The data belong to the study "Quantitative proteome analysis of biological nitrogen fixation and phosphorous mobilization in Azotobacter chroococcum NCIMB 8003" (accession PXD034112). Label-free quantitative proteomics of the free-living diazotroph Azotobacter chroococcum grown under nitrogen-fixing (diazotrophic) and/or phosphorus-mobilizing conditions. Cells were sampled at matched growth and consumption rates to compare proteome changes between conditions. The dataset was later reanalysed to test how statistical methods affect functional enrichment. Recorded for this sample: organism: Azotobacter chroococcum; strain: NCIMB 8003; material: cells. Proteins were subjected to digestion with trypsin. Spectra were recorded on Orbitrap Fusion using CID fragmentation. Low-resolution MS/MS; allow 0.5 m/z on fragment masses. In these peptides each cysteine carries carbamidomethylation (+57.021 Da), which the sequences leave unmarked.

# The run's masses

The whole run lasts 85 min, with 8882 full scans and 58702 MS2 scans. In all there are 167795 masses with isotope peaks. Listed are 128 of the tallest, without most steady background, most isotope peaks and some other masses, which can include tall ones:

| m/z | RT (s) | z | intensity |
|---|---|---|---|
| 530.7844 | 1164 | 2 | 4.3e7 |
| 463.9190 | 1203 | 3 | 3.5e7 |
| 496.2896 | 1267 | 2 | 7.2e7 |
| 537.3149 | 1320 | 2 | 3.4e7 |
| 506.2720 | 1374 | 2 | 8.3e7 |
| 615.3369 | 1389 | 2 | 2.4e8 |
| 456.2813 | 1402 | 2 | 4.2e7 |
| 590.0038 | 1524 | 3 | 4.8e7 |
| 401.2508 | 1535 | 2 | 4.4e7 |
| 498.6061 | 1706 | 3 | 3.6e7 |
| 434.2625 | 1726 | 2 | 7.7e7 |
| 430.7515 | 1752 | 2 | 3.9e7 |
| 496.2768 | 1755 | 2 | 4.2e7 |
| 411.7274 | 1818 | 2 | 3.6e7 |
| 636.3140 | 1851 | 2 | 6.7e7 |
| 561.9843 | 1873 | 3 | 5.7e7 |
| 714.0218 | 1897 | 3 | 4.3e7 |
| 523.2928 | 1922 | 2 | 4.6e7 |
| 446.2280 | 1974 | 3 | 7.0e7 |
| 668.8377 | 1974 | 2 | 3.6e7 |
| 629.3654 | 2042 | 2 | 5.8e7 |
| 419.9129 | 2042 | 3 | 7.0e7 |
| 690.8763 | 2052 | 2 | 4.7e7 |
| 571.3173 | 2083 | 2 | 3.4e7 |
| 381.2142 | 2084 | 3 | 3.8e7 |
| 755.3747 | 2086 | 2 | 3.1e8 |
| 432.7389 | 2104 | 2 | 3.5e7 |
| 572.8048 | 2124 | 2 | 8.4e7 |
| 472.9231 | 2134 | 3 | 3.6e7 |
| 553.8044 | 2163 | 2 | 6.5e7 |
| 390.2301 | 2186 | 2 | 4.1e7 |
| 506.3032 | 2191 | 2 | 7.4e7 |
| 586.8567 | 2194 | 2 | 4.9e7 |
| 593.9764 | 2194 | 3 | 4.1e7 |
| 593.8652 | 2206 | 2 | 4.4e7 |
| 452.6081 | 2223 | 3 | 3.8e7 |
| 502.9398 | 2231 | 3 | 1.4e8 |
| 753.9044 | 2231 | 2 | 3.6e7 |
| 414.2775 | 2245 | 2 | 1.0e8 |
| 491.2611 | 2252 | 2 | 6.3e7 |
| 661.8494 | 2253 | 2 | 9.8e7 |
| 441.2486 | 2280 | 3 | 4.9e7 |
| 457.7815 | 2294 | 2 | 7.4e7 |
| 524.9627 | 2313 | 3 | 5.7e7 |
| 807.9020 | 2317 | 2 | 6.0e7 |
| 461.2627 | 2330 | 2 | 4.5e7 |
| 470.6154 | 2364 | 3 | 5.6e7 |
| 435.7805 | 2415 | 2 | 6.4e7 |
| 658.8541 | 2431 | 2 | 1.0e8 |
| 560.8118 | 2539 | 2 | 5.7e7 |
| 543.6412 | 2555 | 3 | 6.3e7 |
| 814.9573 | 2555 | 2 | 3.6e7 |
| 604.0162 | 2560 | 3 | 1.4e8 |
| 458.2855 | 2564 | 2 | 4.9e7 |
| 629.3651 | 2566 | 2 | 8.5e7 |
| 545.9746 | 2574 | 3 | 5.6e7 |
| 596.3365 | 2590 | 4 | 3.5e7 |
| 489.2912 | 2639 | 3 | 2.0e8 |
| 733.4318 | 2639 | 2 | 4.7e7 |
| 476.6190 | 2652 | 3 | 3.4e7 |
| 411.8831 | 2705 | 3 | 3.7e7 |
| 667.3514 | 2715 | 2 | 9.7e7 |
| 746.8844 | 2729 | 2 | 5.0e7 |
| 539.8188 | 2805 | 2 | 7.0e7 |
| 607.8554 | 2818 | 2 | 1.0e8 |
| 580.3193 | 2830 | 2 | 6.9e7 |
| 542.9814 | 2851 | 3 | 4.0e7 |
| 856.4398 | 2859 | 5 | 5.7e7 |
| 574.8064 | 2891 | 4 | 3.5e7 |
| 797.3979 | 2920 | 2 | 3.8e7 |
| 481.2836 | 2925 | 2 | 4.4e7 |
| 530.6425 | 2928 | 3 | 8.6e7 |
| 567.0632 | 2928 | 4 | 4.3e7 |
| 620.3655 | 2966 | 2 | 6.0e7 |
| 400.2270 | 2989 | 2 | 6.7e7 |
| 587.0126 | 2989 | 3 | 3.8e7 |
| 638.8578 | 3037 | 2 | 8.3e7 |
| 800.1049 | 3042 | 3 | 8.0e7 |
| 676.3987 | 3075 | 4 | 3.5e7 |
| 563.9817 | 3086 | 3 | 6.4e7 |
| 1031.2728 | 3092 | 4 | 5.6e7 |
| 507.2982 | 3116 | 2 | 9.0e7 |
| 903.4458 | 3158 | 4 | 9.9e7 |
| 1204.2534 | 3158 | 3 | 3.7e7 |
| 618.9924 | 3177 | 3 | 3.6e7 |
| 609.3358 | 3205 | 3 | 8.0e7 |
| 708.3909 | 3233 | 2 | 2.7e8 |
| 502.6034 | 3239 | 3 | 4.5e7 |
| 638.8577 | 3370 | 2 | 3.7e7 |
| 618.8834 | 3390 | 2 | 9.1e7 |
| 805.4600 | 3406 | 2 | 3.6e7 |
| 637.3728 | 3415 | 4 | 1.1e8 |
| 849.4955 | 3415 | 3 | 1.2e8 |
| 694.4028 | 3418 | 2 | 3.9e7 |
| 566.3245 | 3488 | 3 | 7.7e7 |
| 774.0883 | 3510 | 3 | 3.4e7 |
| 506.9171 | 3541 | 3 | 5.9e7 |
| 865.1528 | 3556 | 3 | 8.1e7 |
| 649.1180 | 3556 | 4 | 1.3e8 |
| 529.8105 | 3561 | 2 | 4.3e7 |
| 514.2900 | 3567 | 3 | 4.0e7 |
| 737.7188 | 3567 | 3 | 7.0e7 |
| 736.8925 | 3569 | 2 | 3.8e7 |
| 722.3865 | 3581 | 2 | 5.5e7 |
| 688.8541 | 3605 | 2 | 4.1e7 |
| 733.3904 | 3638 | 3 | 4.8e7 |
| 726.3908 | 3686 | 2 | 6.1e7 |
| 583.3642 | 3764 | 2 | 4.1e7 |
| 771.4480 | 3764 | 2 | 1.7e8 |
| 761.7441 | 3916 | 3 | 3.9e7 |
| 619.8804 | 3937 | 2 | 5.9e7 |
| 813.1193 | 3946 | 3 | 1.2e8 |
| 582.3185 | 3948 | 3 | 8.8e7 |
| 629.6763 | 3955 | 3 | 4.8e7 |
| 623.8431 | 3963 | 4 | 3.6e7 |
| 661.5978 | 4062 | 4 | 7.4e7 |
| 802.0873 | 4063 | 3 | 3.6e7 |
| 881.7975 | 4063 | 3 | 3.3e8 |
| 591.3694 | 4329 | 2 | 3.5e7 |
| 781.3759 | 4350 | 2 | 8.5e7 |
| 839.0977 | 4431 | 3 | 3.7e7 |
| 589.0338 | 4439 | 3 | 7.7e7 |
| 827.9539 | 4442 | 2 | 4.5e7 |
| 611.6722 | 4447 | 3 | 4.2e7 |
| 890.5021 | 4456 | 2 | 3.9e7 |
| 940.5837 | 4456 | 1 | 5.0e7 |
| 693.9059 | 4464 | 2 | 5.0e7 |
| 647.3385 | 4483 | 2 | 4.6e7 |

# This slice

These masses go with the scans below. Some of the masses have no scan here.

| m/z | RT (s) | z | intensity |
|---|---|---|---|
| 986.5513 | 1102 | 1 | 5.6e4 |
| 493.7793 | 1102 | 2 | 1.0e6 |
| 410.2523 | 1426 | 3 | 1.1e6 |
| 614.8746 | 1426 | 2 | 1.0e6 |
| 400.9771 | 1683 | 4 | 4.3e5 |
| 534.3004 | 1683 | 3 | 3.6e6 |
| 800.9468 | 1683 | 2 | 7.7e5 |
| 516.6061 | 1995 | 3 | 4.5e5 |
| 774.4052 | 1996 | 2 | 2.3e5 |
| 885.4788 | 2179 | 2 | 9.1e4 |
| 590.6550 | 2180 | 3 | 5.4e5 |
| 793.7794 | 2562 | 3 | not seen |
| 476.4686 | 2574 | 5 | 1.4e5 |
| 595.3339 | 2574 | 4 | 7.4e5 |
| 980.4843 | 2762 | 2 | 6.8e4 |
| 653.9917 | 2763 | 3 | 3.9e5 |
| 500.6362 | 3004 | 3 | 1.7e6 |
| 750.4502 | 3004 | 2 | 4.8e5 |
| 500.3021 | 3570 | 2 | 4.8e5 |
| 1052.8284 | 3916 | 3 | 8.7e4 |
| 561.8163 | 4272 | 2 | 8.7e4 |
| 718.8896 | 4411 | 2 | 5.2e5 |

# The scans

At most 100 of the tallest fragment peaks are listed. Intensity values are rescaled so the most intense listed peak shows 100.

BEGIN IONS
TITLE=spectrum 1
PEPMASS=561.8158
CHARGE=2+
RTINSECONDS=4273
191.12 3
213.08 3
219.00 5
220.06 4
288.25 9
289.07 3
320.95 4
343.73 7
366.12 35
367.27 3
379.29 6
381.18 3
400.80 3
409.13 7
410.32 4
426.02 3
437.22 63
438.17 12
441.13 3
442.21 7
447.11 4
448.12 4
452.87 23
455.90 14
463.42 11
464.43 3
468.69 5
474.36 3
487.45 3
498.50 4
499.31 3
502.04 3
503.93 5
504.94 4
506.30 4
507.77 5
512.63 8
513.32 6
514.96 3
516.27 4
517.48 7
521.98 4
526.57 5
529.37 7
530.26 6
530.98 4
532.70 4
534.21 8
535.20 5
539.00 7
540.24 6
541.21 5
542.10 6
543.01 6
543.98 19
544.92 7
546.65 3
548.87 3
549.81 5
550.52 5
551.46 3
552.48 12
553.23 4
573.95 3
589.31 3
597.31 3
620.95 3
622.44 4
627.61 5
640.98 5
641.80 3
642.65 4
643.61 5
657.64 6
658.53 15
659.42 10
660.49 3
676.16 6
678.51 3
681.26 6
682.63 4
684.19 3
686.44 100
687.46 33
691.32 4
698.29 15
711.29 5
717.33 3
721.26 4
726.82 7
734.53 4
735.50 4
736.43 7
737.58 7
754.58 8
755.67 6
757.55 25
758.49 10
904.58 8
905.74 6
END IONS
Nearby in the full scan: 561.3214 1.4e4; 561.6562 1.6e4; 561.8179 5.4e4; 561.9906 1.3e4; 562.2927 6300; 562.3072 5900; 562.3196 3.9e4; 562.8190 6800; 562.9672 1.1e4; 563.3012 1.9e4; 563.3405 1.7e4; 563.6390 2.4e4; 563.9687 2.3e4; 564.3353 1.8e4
Shortlist:
- AFFAPFPGIR [0.99]
Assignments:
mz,ion
191.12,a2
288.25,y2
366.12,b3
367.27,b3 isotope
437.22,b4
438.17,b4 isotope
452.87,y8++
516.27,b5-H2O
534.21,b5
686.44,y6
687.46,y6 isotope
757.55,y7
758.49,y7 isotope
904.58,y8

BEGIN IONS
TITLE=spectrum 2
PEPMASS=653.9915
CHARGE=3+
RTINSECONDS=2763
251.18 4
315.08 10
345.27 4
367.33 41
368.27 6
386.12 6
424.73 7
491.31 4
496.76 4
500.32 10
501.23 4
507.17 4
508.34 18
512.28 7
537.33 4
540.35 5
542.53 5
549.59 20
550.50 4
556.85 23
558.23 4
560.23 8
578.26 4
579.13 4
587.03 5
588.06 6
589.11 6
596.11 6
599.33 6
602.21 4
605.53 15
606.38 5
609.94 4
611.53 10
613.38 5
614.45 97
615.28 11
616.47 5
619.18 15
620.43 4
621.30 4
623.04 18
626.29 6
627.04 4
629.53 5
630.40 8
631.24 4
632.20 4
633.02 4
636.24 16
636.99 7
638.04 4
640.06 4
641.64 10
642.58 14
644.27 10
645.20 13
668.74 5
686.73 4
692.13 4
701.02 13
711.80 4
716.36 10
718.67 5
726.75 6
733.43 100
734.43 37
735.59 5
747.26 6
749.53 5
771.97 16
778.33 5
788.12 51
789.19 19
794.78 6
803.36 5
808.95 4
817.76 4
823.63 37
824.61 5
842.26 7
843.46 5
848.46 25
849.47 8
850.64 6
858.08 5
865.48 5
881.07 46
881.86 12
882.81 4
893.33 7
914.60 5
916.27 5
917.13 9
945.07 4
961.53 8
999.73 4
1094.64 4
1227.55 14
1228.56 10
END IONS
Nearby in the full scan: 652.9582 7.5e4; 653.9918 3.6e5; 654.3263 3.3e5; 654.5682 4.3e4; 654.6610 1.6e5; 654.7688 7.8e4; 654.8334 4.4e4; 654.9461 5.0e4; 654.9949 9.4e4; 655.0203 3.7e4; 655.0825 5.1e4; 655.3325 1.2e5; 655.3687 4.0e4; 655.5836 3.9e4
Shortlist:
- AGADACRPEELGPQYGLR [0.99]
Assignments:
mz,ion
315.08,b4
345.27,y3
367.33,y6++
386.12,b5
508.34,y4
549.59,y14+++
605.53,b12-H2O++ or y16-H2O+++
611.53,y16+++
614.45,b12++
636.24,y5
716.36,y6-NH3
733.43,y6
734.43,y6 isotope
788.12,y13++
823.63,y14++
881.07,y15++
945.07,y17++
1227.55,b12
1228.56,b12 isotope

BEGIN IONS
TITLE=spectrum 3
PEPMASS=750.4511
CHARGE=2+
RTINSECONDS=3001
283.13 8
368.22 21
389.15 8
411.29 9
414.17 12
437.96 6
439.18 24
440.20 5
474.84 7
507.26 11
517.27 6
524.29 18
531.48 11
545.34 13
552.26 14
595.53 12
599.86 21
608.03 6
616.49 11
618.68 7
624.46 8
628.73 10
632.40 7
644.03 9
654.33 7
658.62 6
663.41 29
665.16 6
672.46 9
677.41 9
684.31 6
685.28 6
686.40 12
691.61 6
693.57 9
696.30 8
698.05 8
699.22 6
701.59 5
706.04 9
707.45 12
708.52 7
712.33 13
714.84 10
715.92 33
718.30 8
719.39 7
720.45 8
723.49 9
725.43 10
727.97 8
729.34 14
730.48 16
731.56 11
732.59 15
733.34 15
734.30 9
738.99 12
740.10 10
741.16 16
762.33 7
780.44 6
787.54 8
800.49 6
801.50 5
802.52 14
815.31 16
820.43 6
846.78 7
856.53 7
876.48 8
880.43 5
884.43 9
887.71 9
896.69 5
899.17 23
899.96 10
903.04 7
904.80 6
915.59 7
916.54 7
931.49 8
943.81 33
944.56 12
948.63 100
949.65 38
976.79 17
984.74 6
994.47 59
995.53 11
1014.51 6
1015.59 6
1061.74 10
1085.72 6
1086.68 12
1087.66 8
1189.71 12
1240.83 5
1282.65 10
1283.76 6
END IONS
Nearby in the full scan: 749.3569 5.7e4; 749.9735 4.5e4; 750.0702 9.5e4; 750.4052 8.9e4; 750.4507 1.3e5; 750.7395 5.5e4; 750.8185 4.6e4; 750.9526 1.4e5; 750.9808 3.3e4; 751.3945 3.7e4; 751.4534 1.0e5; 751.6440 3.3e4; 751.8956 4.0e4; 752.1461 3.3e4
Shortlist:
- YFGAIPARPLPVAK [0.99]
Assignments:
mz,ion
283.13,a2
368.22,b3
414.17,y4
439.18,b4
440.20,b4 isotope
474.84,y9++
524.29,a5
531.48,y10++
552.26,b5
595.53,y12++
624.46,y6
720.45,b7
780.44,y7
876.48,b8
931.49,y9-NH3
948.63,y9
949.65,y9 isotope
1061.74,y10
1086.68,b10
1087.66,b10 isotope
1189.71,y12
1282.65,b12
1283.76,b12 isotope

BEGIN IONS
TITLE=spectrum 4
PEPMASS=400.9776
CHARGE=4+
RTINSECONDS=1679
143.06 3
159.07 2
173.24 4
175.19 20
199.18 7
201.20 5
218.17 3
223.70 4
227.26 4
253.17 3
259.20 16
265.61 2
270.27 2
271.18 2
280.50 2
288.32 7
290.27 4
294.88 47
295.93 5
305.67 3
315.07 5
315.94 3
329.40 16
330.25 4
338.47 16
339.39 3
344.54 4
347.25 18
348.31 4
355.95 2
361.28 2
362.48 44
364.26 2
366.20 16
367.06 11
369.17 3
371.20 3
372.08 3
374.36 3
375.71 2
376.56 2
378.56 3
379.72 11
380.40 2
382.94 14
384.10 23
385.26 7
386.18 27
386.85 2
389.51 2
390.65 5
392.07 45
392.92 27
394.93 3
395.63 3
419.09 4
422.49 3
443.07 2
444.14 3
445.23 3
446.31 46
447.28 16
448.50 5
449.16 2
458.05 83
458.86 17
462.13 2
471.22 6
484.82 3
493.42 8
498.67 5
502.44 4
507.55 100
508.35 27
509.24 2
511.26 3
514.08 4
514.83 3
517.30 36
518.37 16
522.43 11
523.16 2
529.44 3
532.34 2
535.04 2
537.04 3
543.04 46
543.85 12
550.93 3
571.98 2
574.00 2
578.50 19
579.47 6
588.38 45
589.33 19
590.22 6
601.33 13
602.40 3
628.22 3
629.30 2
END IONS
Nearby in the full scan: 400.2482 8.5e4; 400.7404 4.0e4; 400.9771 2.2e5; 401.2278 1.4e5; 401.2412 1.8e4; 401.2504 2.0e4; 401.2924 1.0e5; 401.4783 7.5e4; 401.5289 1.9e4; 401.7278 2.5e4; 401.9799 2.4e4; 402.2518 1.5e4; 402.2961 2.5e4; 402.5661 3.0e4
Shortlist:
- GGRVTKEDAVAAVEAK [0.99]
Assignments:
mz,ion
218.17,y2
259.20,y5++
271.18,b3
294.88,y6++
347.25,y3
362.48,b11+++
379.72,y8++
386.18,b12+++
446.31,y4
447.28,y4 isotope
458.05,b9++
471.22,b5
507.55,b10++
517.30,y5
518.37,y5 isotope
543.04,b11++
578.50,b12++
588.38,y6
589.33,y6 isotope

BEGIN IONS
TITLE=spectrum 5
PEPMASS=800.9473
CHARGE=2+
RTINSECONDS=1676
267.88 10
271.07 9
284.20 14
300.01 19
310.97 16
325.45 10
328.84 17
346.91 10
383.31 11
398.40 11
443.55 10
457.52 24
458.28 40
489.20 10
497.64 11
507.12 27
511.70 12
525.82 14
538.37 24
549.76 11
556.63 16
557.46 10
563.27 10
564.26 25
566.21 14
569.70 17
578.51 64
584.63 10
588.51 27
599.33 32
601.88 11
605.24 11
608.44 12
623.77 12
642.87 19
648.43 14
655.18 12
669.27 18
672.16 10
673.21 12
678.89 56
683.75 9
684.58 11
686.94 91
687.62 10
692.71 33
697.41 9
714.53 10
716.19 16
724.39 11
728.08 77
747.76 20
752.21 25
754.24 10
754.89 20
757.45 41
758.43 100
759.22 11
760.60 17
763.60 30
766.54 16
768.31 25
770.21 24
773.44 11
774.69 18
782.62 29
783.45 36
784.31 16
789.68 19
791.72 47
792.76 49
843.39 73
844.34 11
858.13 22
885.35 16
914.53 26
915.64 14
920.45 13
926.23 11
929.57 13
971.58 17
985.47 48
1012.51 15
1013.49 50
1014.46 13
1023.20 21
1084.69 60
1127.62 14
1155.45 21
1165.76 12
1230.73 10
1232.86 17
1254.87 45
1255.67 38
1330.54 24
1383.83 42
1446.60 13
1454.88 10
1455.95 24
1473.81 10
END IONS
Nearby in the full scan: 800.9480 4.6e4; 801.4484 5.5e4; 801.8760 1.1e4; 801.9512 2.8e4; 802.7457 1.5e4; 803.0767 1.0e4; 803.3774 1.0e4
Same neutral mass as scan 4, at another charge and at about the same time. The peaks in common include scan 4's b3, b12++ and y6.
Shortlist:
- GGRVTKEDAVAAVEAK [0.99]
Assignments:
mz,ion
271.07,b3
578.51,b12++
588.51,y6
599.33,b6
728.08,b15++ or b7
758.43,y8
791.72,parent-H2O++
792.76,parent-NH3++
843.39,b8
844.34,b8 isotope
914.53,b9
915.64,b9 isotope
1013.49,b10
1014.46,b10 isotope
1084.69,b11
1155.45,b12
1254.87,b13
1255.67,b13 isotope
1330.54,y13
1383.83,b14
1454.88,b15

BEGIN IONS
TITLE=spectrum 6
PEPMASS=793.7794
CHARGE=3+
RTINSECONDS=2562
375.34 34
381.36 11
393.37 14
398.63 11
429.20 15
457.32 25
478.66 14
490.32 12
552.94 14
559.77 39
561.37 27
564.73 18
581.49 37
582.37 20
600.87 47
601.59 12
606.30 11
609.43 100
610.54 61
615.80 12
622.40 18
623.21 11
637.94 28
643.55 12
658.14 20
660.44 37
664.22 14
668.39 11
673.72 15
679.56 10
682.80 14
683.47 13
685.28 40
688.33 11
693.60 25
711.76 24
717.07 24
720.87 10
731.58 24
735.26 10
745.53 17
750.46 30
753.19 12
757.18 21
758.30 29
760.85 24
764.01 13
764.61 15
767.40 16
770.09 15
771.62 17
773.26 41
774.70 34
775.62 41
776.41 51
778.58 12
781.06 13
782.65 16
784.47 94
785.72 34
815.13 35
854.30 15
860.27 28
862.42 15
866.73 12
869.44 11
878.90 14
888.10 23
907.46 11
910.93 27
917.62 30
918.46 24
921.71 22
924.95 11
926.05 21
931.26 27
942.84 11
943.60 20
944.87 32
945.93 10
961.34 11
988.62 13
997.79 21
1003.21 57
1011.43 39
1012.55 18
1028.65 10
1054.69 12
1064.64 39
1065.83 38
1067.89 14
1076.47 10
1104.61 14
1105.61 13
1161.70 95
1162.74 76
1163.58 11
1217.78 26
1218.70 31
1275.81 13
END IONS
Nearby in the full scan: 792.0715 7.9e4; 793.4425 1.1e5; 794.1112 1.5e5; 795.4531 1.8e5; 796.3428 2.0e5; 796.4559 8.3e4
Shortlist:
- VKEHKKPEQLPFEQVADSIR via the M+1 peak [0.99]
Assignments:
mz,ion
375.34,y3
490.32,y4
552.94,b9++
561.37,y5
581.49,y10++
609.43,b10++
622.40,b5
637.94,y11++
658.14,b11++
660.44,y6
731.58,b12++
750.46,b6
815.13,y14++
860.27,b14++
917.62,y8
1011.43,y17++
1064.64,y9
1104.61,b9
1161.70,y10
1162.74,y10 isotope
1217.78,b10

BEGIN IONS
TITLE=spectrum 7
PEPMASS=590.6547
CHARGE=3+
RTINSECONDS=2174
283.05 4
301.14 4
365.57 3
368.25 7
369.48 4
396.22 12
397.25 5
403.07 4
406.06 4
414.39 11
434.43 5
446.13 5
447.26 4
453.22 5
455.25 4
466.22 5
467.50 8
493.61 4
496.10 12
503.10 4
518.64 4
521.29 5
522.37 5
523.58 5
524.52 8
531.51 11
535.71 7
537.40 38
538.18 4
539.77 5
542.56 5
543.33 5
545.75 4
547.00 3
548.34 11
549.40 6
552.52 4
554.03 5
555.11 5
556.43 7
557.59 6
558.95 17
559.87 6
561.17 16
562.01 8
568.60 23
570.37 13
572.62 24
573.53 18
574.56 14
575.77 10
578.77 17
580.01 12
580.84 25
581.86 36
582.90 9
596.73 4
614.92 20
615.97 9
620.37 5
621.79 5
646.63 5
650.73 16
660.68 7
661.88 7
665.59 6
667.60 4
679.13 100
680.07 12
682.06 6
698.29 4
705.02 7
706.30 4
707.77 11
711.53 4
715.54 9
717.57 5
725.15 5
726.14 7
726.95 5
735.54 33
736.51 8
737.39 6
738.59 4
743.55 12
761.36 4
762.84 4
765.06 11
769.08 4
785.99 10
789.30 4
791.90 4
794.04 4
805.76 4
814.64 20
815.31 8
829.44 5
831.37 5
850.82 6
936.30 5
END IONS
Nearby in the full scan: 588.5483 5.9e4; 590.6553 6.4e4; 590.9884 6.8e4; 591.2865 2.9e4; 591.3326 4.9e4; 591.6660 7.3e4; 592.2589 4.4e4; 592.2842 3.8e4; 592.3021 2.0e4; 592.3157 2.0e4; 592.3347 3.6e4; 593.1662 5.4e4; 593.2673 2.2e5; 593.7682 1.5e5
Shortlist:
- AAGTLGAGQLEAGRAEAAR [0.99]
Assignments:
mz,ion
301.14,b4
396.22,b5-H2O
414.39,b5
537.40,y17-H2O+++
614.92,y12++
650.73,y13++
679.13,y14++
735.54,y15++
785.99,y16++
814.64,y17++

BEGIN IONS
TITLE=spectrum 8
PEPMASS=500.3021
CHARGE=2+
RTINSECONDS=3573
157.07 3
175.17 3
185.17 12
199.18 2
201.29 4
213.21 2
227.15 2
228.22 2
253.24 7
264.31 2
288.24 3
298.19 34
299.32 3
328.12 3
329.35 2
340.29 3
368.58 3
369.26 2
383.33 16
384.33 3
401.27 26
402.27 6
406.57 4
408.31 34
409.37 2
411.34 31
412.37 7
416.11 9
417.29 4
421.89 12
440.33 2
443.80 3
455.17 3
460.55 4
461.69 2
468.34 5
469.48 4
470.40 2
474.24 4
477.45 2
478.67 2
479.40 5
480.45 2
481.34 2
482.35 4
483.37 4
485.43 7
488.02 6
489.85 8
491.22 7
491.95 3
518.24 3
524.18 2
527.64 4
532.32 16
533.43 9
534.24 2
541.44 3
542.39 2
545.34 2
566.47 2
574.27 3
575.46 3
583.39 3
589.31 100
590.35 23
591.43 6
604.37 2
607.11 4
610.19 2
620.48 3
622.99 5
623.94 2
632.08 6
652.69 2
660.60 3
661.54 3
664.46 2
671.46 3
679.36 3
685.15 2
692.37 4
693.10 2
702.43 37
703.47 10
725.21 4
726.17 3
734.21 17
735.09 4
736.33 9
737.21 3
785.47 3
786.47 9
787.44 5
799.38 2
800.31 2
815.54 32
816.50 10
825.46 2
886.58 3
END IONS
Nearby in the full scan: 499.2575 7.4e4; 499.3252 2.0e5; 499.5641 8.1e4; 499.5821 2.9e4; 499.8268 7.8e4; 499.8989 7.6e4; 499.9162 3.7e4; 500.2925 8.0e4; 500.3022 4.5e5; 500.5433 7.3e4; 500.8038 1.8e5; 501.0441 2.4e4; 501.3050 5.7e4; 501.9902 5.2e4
Shortlist:
- LALLGDELR [0.99]
Assignments:
mz,ion
175.17,y1
185.17,b2
288.24,y2
298.19,b3
383.33,a4
408.31,y7++
411.34,b4
412.37,b4 isotope
417.29,y3
468.34,b5
532.32,y4
583.39,b6
589.31,y5
590.35,y5 isotope
702.43,y6
703.47,y6 isotope
815.54,y7
816.50,y7 isotope
886.58,y8

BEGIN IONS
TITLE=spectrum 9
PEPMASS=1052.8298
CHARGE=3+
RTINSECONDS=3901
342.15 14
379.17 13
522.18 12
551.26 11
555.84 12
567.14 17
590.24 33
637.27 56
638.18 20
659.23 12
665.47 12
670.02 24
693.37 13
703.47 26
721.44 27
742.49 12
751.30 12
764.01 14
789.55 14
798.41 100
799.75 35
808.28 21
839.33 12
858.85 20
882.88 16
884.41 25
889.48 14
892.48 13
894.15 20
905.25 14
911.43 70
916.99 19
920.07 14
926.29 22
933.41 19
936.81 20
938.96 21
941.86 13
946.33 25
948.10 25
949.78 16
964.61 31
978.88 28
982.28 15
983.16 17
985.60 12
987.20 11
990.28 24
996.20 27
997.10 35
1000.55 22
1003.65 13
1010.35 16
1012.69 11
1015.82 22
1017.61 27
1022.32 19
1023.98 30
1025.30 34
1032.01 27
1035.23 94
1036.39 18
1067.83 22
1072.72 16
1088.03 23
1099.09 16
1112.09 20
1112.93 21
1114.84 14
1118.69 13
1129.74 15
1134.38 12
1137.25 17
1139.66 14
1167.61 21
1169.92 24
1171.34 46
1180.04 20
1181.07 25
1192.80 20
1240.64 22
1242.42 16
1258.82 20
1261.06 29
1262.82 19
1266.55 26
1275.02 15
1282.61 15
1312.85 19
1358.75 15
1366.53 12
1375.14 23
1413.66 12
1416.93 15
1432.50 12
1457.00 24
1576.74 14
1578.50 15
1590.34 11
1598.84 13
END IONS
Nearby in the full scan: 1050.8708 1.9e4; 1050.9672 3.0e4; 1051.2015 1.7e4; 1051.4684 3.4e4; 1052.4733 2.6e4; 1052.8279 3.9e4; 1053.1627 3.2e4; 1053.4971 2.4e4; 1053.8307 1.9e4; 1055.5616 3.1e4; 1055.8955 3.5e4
Shortlist:
- MGNVDCAFFSQLAIWTGRSGCHGSWRR [0.40]
- another sequence or form [0.60]
Assignments:
mz,ion
659.23,b6-H2O
721.44,b13++
798.41,y6
894.15,y15++
1025.30,b9-NH3
1180.04,b21++
1240.64,y21++ or y10-H2O
1413.66,b25++

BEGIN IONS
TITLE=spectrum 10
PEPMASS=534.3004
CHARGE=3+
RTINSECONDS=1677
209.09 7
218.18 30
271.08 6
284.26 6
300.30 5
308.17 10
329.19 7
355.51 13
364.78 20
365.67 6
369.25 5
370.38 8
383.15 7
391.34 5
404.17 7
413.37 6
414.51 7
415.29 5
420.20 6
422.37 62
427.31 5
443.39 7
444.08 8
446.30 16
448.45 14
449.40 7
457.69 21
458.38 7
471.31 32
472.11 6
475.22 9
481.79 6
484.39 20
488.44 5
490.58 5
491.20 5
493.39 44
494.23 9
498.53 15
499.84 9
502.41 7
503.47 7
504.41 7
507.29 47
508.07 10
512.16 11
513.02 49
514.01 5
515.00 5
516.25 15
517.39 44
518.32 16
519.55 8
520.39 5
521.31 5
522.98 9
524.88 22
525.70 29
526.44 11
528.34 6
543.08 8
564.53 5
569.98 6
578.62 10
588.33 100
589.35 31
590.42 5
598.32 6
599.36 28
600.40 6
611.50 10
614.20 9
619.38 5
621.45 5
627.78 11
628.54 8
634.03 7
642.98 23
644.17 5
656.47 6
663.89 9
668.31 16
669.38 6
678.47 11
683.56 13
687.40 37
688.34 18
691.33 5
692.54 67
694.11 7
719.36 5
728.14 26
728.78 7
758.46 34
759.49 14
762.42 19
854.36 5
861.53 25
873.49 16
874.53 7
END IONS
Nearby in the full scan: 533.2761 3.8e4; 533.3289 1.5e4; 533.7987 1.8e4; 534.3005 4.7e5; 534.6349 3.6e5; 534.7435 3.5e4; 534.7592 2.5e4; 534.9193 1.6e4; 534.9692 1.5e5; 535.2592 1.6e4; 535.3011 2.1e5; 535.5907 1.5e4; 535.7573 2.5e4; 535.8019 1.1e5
The same neutral mass as scan 5, in a different charge state and at about the same time. The peaks in common include that scan's b3, b6, b12++, y6 and y8.
Shortlist:
- GGRVTKEDAVAAVEAK [0.99]
Assignments:
mz,ion
218.18,y2
271.08,b3
329.19,y3-H2O
364.78,b7++
422.37,b8++
446.30,y4
457.69,b9++
471.31,b5
472.11,b5 isotope
507.29,b10++
517.39,y5
518.32,y5 isotope
578.62,b12++
588.33,y6
589.35,y6 isotope
599.36,b6
600.40,b6 isotope
627.78,b13++
683.56,b14-H2O++
687.40,y7
688.34,y7 isotope
692.54,b14++
728.14,b15++
758.46,y8
759.49,y8 isotope
873.49,y9
874.53,y9 isotope

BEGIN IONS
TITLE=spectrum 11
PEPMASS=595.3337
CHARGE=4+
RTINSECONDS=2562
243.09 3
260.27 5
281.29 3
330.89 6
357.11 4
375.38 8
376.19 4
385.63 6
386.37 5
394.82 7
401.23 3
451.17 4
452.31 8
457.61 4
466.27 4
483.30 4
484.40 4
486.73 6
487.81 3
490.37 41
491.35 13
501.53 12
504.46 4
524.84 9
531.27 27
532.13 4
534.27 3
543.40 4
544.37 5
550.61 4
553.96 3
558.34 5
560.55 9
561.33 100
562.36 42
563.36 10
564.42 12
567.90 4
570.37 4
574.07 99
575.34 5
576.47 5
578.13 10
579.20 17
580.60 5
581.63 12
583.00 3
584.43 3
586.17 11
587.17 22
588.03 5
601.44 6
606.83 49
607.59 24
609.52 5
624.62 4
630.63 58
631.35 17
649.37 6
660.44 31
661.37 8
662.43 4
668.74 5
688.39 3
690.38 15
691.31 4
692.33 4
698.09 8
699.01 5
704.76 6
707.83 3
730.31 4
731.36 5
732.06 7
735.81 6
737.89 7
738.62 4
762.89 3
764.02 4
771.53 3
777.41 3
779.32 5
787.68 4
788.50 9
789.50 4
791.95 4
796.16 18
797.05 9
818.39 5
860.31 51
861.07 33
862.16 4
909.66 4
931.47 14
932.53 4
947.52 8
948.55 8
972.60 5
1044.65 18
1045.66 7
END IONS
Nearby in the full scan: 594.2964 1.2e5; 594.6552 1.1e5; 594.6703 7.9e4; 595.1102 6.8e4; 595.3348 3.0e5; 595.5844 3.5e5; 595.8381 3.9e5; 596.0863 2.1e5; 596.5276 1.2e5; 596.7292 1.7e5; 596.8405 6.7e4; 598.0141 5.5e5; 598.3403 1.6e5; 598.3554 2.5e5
Shortlist:
- VKEHKKPEQLPFEQVADSIR [0.95]
Assignments:
mz,ion
375.38,y3
490.37,y4
491.35,y4 isotope
531.27,b13+++
561.33,y5
562.36,y5 isotope
574.07,b14+++
581.63,y10++
606.83,b15+++
630.63,b16+++
660.44,y6
661.37,y6 isotope
698.09,b18+++
788.50,y7
789.50,y7 isotope
796.16,b13++
860.31,b14++

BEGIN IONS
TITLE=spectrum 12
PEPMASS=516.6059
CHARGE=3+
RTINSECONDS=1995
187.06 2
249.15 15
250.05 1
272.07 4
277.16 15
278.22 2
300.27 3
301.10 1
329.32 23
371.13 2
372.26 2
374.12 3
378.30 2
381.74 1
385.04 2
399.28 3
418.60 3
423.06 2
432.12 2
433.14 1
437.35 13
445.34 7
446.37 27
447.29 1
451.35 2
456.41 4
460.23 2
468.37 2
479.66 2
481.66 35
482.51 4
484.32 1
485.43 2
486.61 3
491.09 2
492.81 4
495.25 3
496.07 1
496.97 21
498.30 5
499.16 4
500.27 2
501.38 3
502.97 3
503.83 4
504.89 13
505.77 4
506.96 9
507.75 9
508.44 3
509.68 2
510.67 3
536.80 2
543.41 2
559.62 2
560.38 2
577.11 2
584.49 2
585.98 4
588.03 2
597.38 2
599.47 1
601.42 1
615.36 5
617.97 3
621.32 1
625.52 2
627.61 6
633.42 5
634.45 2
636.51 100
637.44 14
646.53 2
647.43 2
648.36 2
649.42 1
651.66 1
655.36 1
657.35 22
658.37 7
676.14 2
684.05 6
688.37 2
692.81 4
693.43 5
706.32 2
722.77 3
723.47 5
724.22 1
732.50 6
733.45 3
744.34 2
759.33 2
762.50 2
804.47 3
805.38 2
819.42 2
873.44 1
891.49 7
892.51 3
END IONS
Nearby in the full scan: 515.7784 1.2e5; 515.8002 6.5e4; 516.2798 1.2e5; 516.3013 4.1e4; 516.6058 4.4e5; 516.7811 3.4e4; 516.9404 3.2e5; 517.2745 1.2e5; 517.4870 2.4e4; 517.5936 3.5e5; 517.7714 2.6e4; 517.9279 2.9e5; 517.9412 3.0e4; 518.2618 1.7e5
Shortlist:
- YLTERVEPDAAQR [0.99]
Assignments:
mz,ion
249.15,a2
277.16,b2
329.32,y6++
437.35,b7-H2O++
445.34,y4
446.37,b7++
560.38,y5
585.98,y10++
636.51,y11++
657.35,y6
658.37,y6 isotope
762.50,b6
891.49,b7
892.51,b7 isotope

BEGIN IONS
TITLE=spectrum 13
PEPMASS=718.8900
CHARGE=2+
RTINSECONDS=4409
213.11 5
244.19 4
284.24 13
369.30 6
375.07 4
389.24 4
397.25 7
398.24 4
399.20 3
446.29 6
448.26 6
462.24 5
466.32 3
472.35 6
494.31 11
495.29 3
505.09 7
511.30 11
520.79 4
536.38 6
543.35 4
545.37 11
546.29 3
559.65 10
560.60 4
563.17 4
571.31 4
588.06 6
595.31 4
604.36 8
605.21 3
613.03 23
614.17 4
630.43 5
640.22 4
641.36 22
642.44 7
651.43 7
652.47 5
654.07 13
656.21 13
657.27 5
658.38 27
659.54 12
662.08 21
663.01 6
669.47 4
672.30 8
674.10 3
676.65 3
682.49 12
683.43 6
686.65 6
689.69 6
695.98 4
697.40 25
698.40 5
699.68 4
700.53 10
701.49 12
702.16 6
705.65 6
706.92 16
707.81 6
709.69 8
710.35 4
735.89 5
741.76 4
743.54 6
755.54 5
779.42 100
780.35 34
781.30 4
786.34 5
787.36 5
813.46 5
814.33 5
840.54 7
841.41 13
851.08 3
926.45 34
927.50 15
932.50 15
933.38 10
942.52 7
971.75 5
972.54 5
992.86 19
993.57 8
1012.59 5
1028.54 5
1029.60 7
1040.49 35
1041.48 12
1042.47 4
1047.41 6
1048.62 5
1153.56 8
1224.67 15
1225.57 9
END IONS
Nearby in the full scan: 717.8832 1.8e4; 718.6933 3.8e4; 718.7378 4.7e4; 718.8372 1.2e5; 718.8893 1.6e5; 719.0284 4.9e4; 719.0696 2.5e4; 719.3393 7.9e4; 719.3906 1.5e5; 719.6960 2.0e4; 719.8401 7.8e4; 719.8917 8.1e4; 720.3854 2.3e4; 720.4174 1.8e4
Shortlist:
- VIALNFPSFTDGR [0.99]
Assignments:
mz,ion
213.11,b2
284.24,b3
369.30,a4
397.25,b4
448.26,y4
494.31,b5-NH3
495.29,b5-NH3 isotope
511.30,b5
595.31,y5
613.03,y11++
630.43,a6
641.36,b6-NH3
642.44,b6-NH3 isotope
658.38,b6
659.54,b6 isotope
682.49,y6
683.43,y6 isotope
755.54,b7
779.42,y7
780.35,y7 isotope
926.45,y8
927.50,y8 isotope
1040.49,y9
1041.48,y9 isotope
1153.56,y10
1224.67,y11
1225.57,y11 isotope

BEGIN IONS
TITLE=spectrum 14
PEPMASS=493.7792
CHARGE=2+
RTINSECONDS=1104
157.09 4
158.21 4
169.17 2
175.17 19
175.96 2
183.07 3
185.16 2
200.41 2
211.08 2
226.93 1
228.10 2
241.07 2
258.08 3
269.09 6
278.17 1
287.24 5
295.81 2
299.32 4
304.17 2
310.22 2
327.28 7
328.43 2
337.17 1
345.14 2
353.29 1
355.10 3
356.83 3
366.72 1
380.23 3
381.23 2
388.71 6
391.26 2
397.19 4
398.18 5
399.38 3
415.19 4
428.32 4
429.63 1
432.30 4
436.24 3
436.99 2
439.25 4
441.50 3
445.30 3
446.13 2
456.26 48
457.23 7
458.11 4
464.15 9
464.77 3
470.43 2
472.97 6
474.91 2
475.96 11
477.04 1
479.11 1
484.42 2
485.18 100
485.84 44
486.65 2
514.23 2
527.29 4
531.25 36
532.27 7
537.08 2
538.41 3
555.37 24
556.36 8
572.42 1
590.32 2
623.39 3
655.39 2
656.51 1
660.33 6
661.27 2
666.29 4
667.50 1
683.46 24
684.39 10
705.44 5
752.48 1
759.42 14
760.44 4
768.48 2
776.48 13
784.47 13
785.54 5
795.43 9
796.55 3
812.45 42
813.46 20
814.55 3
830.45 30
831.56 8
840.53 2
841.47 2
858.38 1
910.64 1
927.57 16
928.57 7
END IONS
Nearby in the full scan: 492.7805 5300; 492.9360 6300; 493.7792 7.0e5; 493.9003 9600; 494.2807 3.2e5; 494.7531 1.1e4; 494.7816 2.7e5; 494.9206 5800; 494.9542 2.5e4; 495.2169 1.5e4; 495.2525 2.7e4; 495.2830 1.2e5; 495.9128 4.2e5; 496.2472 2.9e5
Shortlist:
- RAVEVQER [0.99]
Assignments:
mz,ion
157.09,y1-H2O
175.17,y1
211.08,b2-NH3
228.10,b2
287.24,y2-NH3
299.32,a3
304.17,y2
327.28,b3
415.19,y3-NH3
428.32,a4
432.30,y3
439.25,b4-NH3
456.26,b4
457.23,b4 isotope
485.18,parent-H2O++
531.25,y4
532.27,y4 isotope
538.41,b5-NH3
555.37,b5
556.36,b5 isotope
660.33,y5
661.27,y5 isotope
666.29,b6-NH3
683.46,b6
684.39,b6 isotope
759.42,y6
760.44,y6 isotope
784.47,a7
795.43,b7-NH3
796.55,b7-NH3 isotope
812.45,b7
830.45,y7
831.56,y7 isotope

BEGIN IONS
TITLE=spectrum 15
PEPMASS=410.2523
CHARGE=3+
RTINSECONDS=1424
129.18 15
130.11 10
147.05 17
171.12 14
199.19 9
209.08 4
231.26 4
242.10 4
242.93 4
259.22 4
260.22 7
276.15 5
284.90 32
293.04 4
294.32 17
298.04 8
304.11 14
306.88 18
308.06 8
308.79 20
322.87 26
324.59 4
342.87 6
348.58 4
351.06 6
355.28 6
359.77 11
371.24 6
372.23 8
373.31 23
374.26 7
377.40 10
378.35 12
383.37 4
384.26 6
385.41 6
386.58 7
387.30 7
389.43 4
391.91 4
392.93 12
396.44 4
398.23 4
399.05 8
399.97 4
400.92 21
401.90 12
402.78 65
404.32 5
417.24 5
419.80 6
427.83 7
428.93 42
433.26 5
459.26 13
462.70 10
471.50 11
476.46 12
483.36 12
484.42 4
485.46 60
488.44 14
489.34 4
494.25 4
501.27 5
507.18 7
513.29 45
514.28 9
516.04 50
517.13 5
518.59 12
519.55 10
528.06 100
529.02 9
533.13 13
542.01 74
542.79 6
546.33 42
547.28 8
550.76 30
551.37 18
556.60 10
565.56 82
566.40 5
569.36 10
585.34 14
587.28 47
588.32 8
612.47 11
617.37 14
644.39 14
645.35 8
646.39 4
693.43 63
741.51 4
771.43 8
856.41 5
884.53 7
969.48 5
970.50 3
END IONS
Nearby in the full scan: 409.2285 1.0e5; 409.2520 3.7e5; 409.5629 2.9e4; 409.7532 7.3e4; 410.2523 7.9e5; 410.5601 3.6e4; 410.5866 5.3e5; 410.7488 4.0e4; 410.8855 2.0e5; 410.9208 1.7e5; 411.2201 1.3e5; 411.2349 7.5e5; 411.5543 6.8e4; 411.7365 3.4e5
Shortlist:
- VVRKEEDLIK [0.99]
Assignments:
mz,ion
129.18,y1-H2O
147.05,y1
171.12,a2
199.19,b2
260.22,y2
306.88,b5++
373.31,y3
374.26,y3 isotope
377.40,y9+++
428.93,b7++
476.46,b8-H2O++
483.36,b4
484.42,b4 isotope
485.46,b8++
488.44,y4
489.34,y4 isotope
516.04,y8++
542.01,b9++
565.56,y9++
612.47,b5
617.37,y5
741.51,b6
969.48,b8
970.50,b8 isotope

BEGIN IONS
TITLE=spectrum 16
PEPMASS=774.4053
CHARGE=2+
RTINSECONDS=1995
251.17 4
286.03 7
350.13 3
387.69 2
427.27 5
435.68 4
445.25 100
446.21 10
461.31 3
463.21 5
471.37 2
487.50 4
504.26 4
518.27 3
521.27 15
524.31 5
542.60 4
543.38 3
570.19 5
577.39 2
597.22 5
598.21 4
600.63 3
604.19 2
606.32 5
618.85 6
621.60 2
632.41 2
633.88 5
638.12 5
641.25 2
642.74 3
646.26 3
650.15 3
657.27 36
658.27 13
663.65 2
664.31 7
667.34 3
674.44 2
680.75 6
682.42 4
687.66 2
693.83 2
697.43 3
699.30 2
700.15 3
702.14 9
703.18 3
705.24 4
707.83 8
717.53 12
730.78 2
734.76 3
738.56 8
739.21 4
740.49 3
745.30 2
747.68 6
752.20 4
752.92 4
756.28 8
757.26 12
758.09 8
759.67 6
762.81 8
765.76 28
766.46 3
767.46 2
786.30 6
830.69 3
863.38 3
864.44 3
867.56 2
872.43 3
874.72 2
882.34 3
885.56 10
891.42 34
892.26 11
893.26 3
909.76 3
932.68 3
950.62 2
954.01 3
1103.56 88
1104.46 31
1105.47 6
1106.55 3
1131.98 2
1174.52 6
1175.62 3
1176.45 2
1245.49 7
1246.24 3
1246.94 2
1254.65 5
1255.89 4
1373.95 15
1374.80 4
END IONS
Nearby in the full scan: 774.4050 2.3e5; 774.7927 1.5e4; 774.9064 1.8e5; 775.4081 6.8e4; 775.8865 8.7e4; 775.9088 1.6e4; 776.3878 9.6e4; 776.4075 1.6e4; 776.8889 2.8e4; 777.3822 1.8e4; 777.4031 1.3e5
The same neutral mass as scan 12, in a different charge state and at about the same time. Recurring here: that scan's b7, y4 and y6.
Shortlist:
- YLTERVEPDAAQR [0.99]
Assignments:
mz,ion
350.13,a3
427.27,y4-H2O
445.25,y4
446.21,y4 isotope
521.27,y9++
646.26,b5-NH3
657.27,y6
658.27,y6 isotope
745.30,b6-NH3
786.30,y7
885.56,y8
891.42,b7
892.26,b7 isotope
1103.56,b9
1104.46,b9 isotope
1174.52,b10
1175.62,b10 isotope
1245.49,b11
1254.65,y11-NH3
1373.95,b12
1374.80,b12 isotope

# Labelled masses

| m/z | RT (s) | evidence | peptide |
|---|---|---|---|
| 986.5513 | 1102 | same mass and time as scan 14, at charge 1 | RAVEVQER |
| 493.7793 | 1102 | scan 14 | RAVEVQER |
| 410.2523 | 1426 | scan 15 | VVRKEEDLIK |
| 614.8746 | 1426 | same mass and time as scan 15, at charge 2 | VVRKEEDLIK |
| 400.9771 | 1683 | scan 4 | GGRVTKEDAVAAVEAK |
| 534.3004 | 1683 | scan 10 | GGRVTKEDAVAAVEAK |
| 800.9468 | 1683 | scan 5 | GGRVTKEDAVAAVEAK |
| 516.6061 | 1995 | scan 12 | YLTERVEPDAAQR |
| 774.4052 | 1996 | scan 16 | YLTERVEPDAAQR |
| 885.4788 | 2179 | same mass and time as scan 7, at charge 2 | AAGTLGAGQLEAGRAEAAR |
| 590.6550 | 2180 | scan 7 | AAGTLGAGQLEAGRAEAAR |
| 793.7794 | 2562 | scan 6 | VKEHKKPEQLPFEQVADSIR via the M+1 peak |
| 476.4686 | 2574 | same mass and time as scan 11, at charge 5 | VKEHKKPEQLPFEQVADSIR |
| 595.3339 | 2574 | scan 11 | VKEHKKPEQLPFEQVADSIR |
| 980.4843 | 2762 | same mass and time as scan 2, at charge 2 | AGADACRPEELGPQYGLR |
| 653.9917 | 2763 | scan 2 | AGADACRPEELGPQYGLR |
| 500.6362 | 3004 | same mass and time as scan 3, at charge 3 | YFGAIPARPLPVAK |
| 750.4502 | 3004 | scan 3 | YFGAIPARPLPVAK |
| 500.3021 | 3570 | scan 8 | LALLGDELR |
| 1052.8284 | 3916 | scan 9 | MGNVDCAFFSQLAIWTGRSGCHGSWRR (only a guess) |
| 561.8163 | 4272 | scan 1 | AFFAPFPGIR |
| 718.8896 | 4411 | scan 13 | VIALNFPSFTDGR |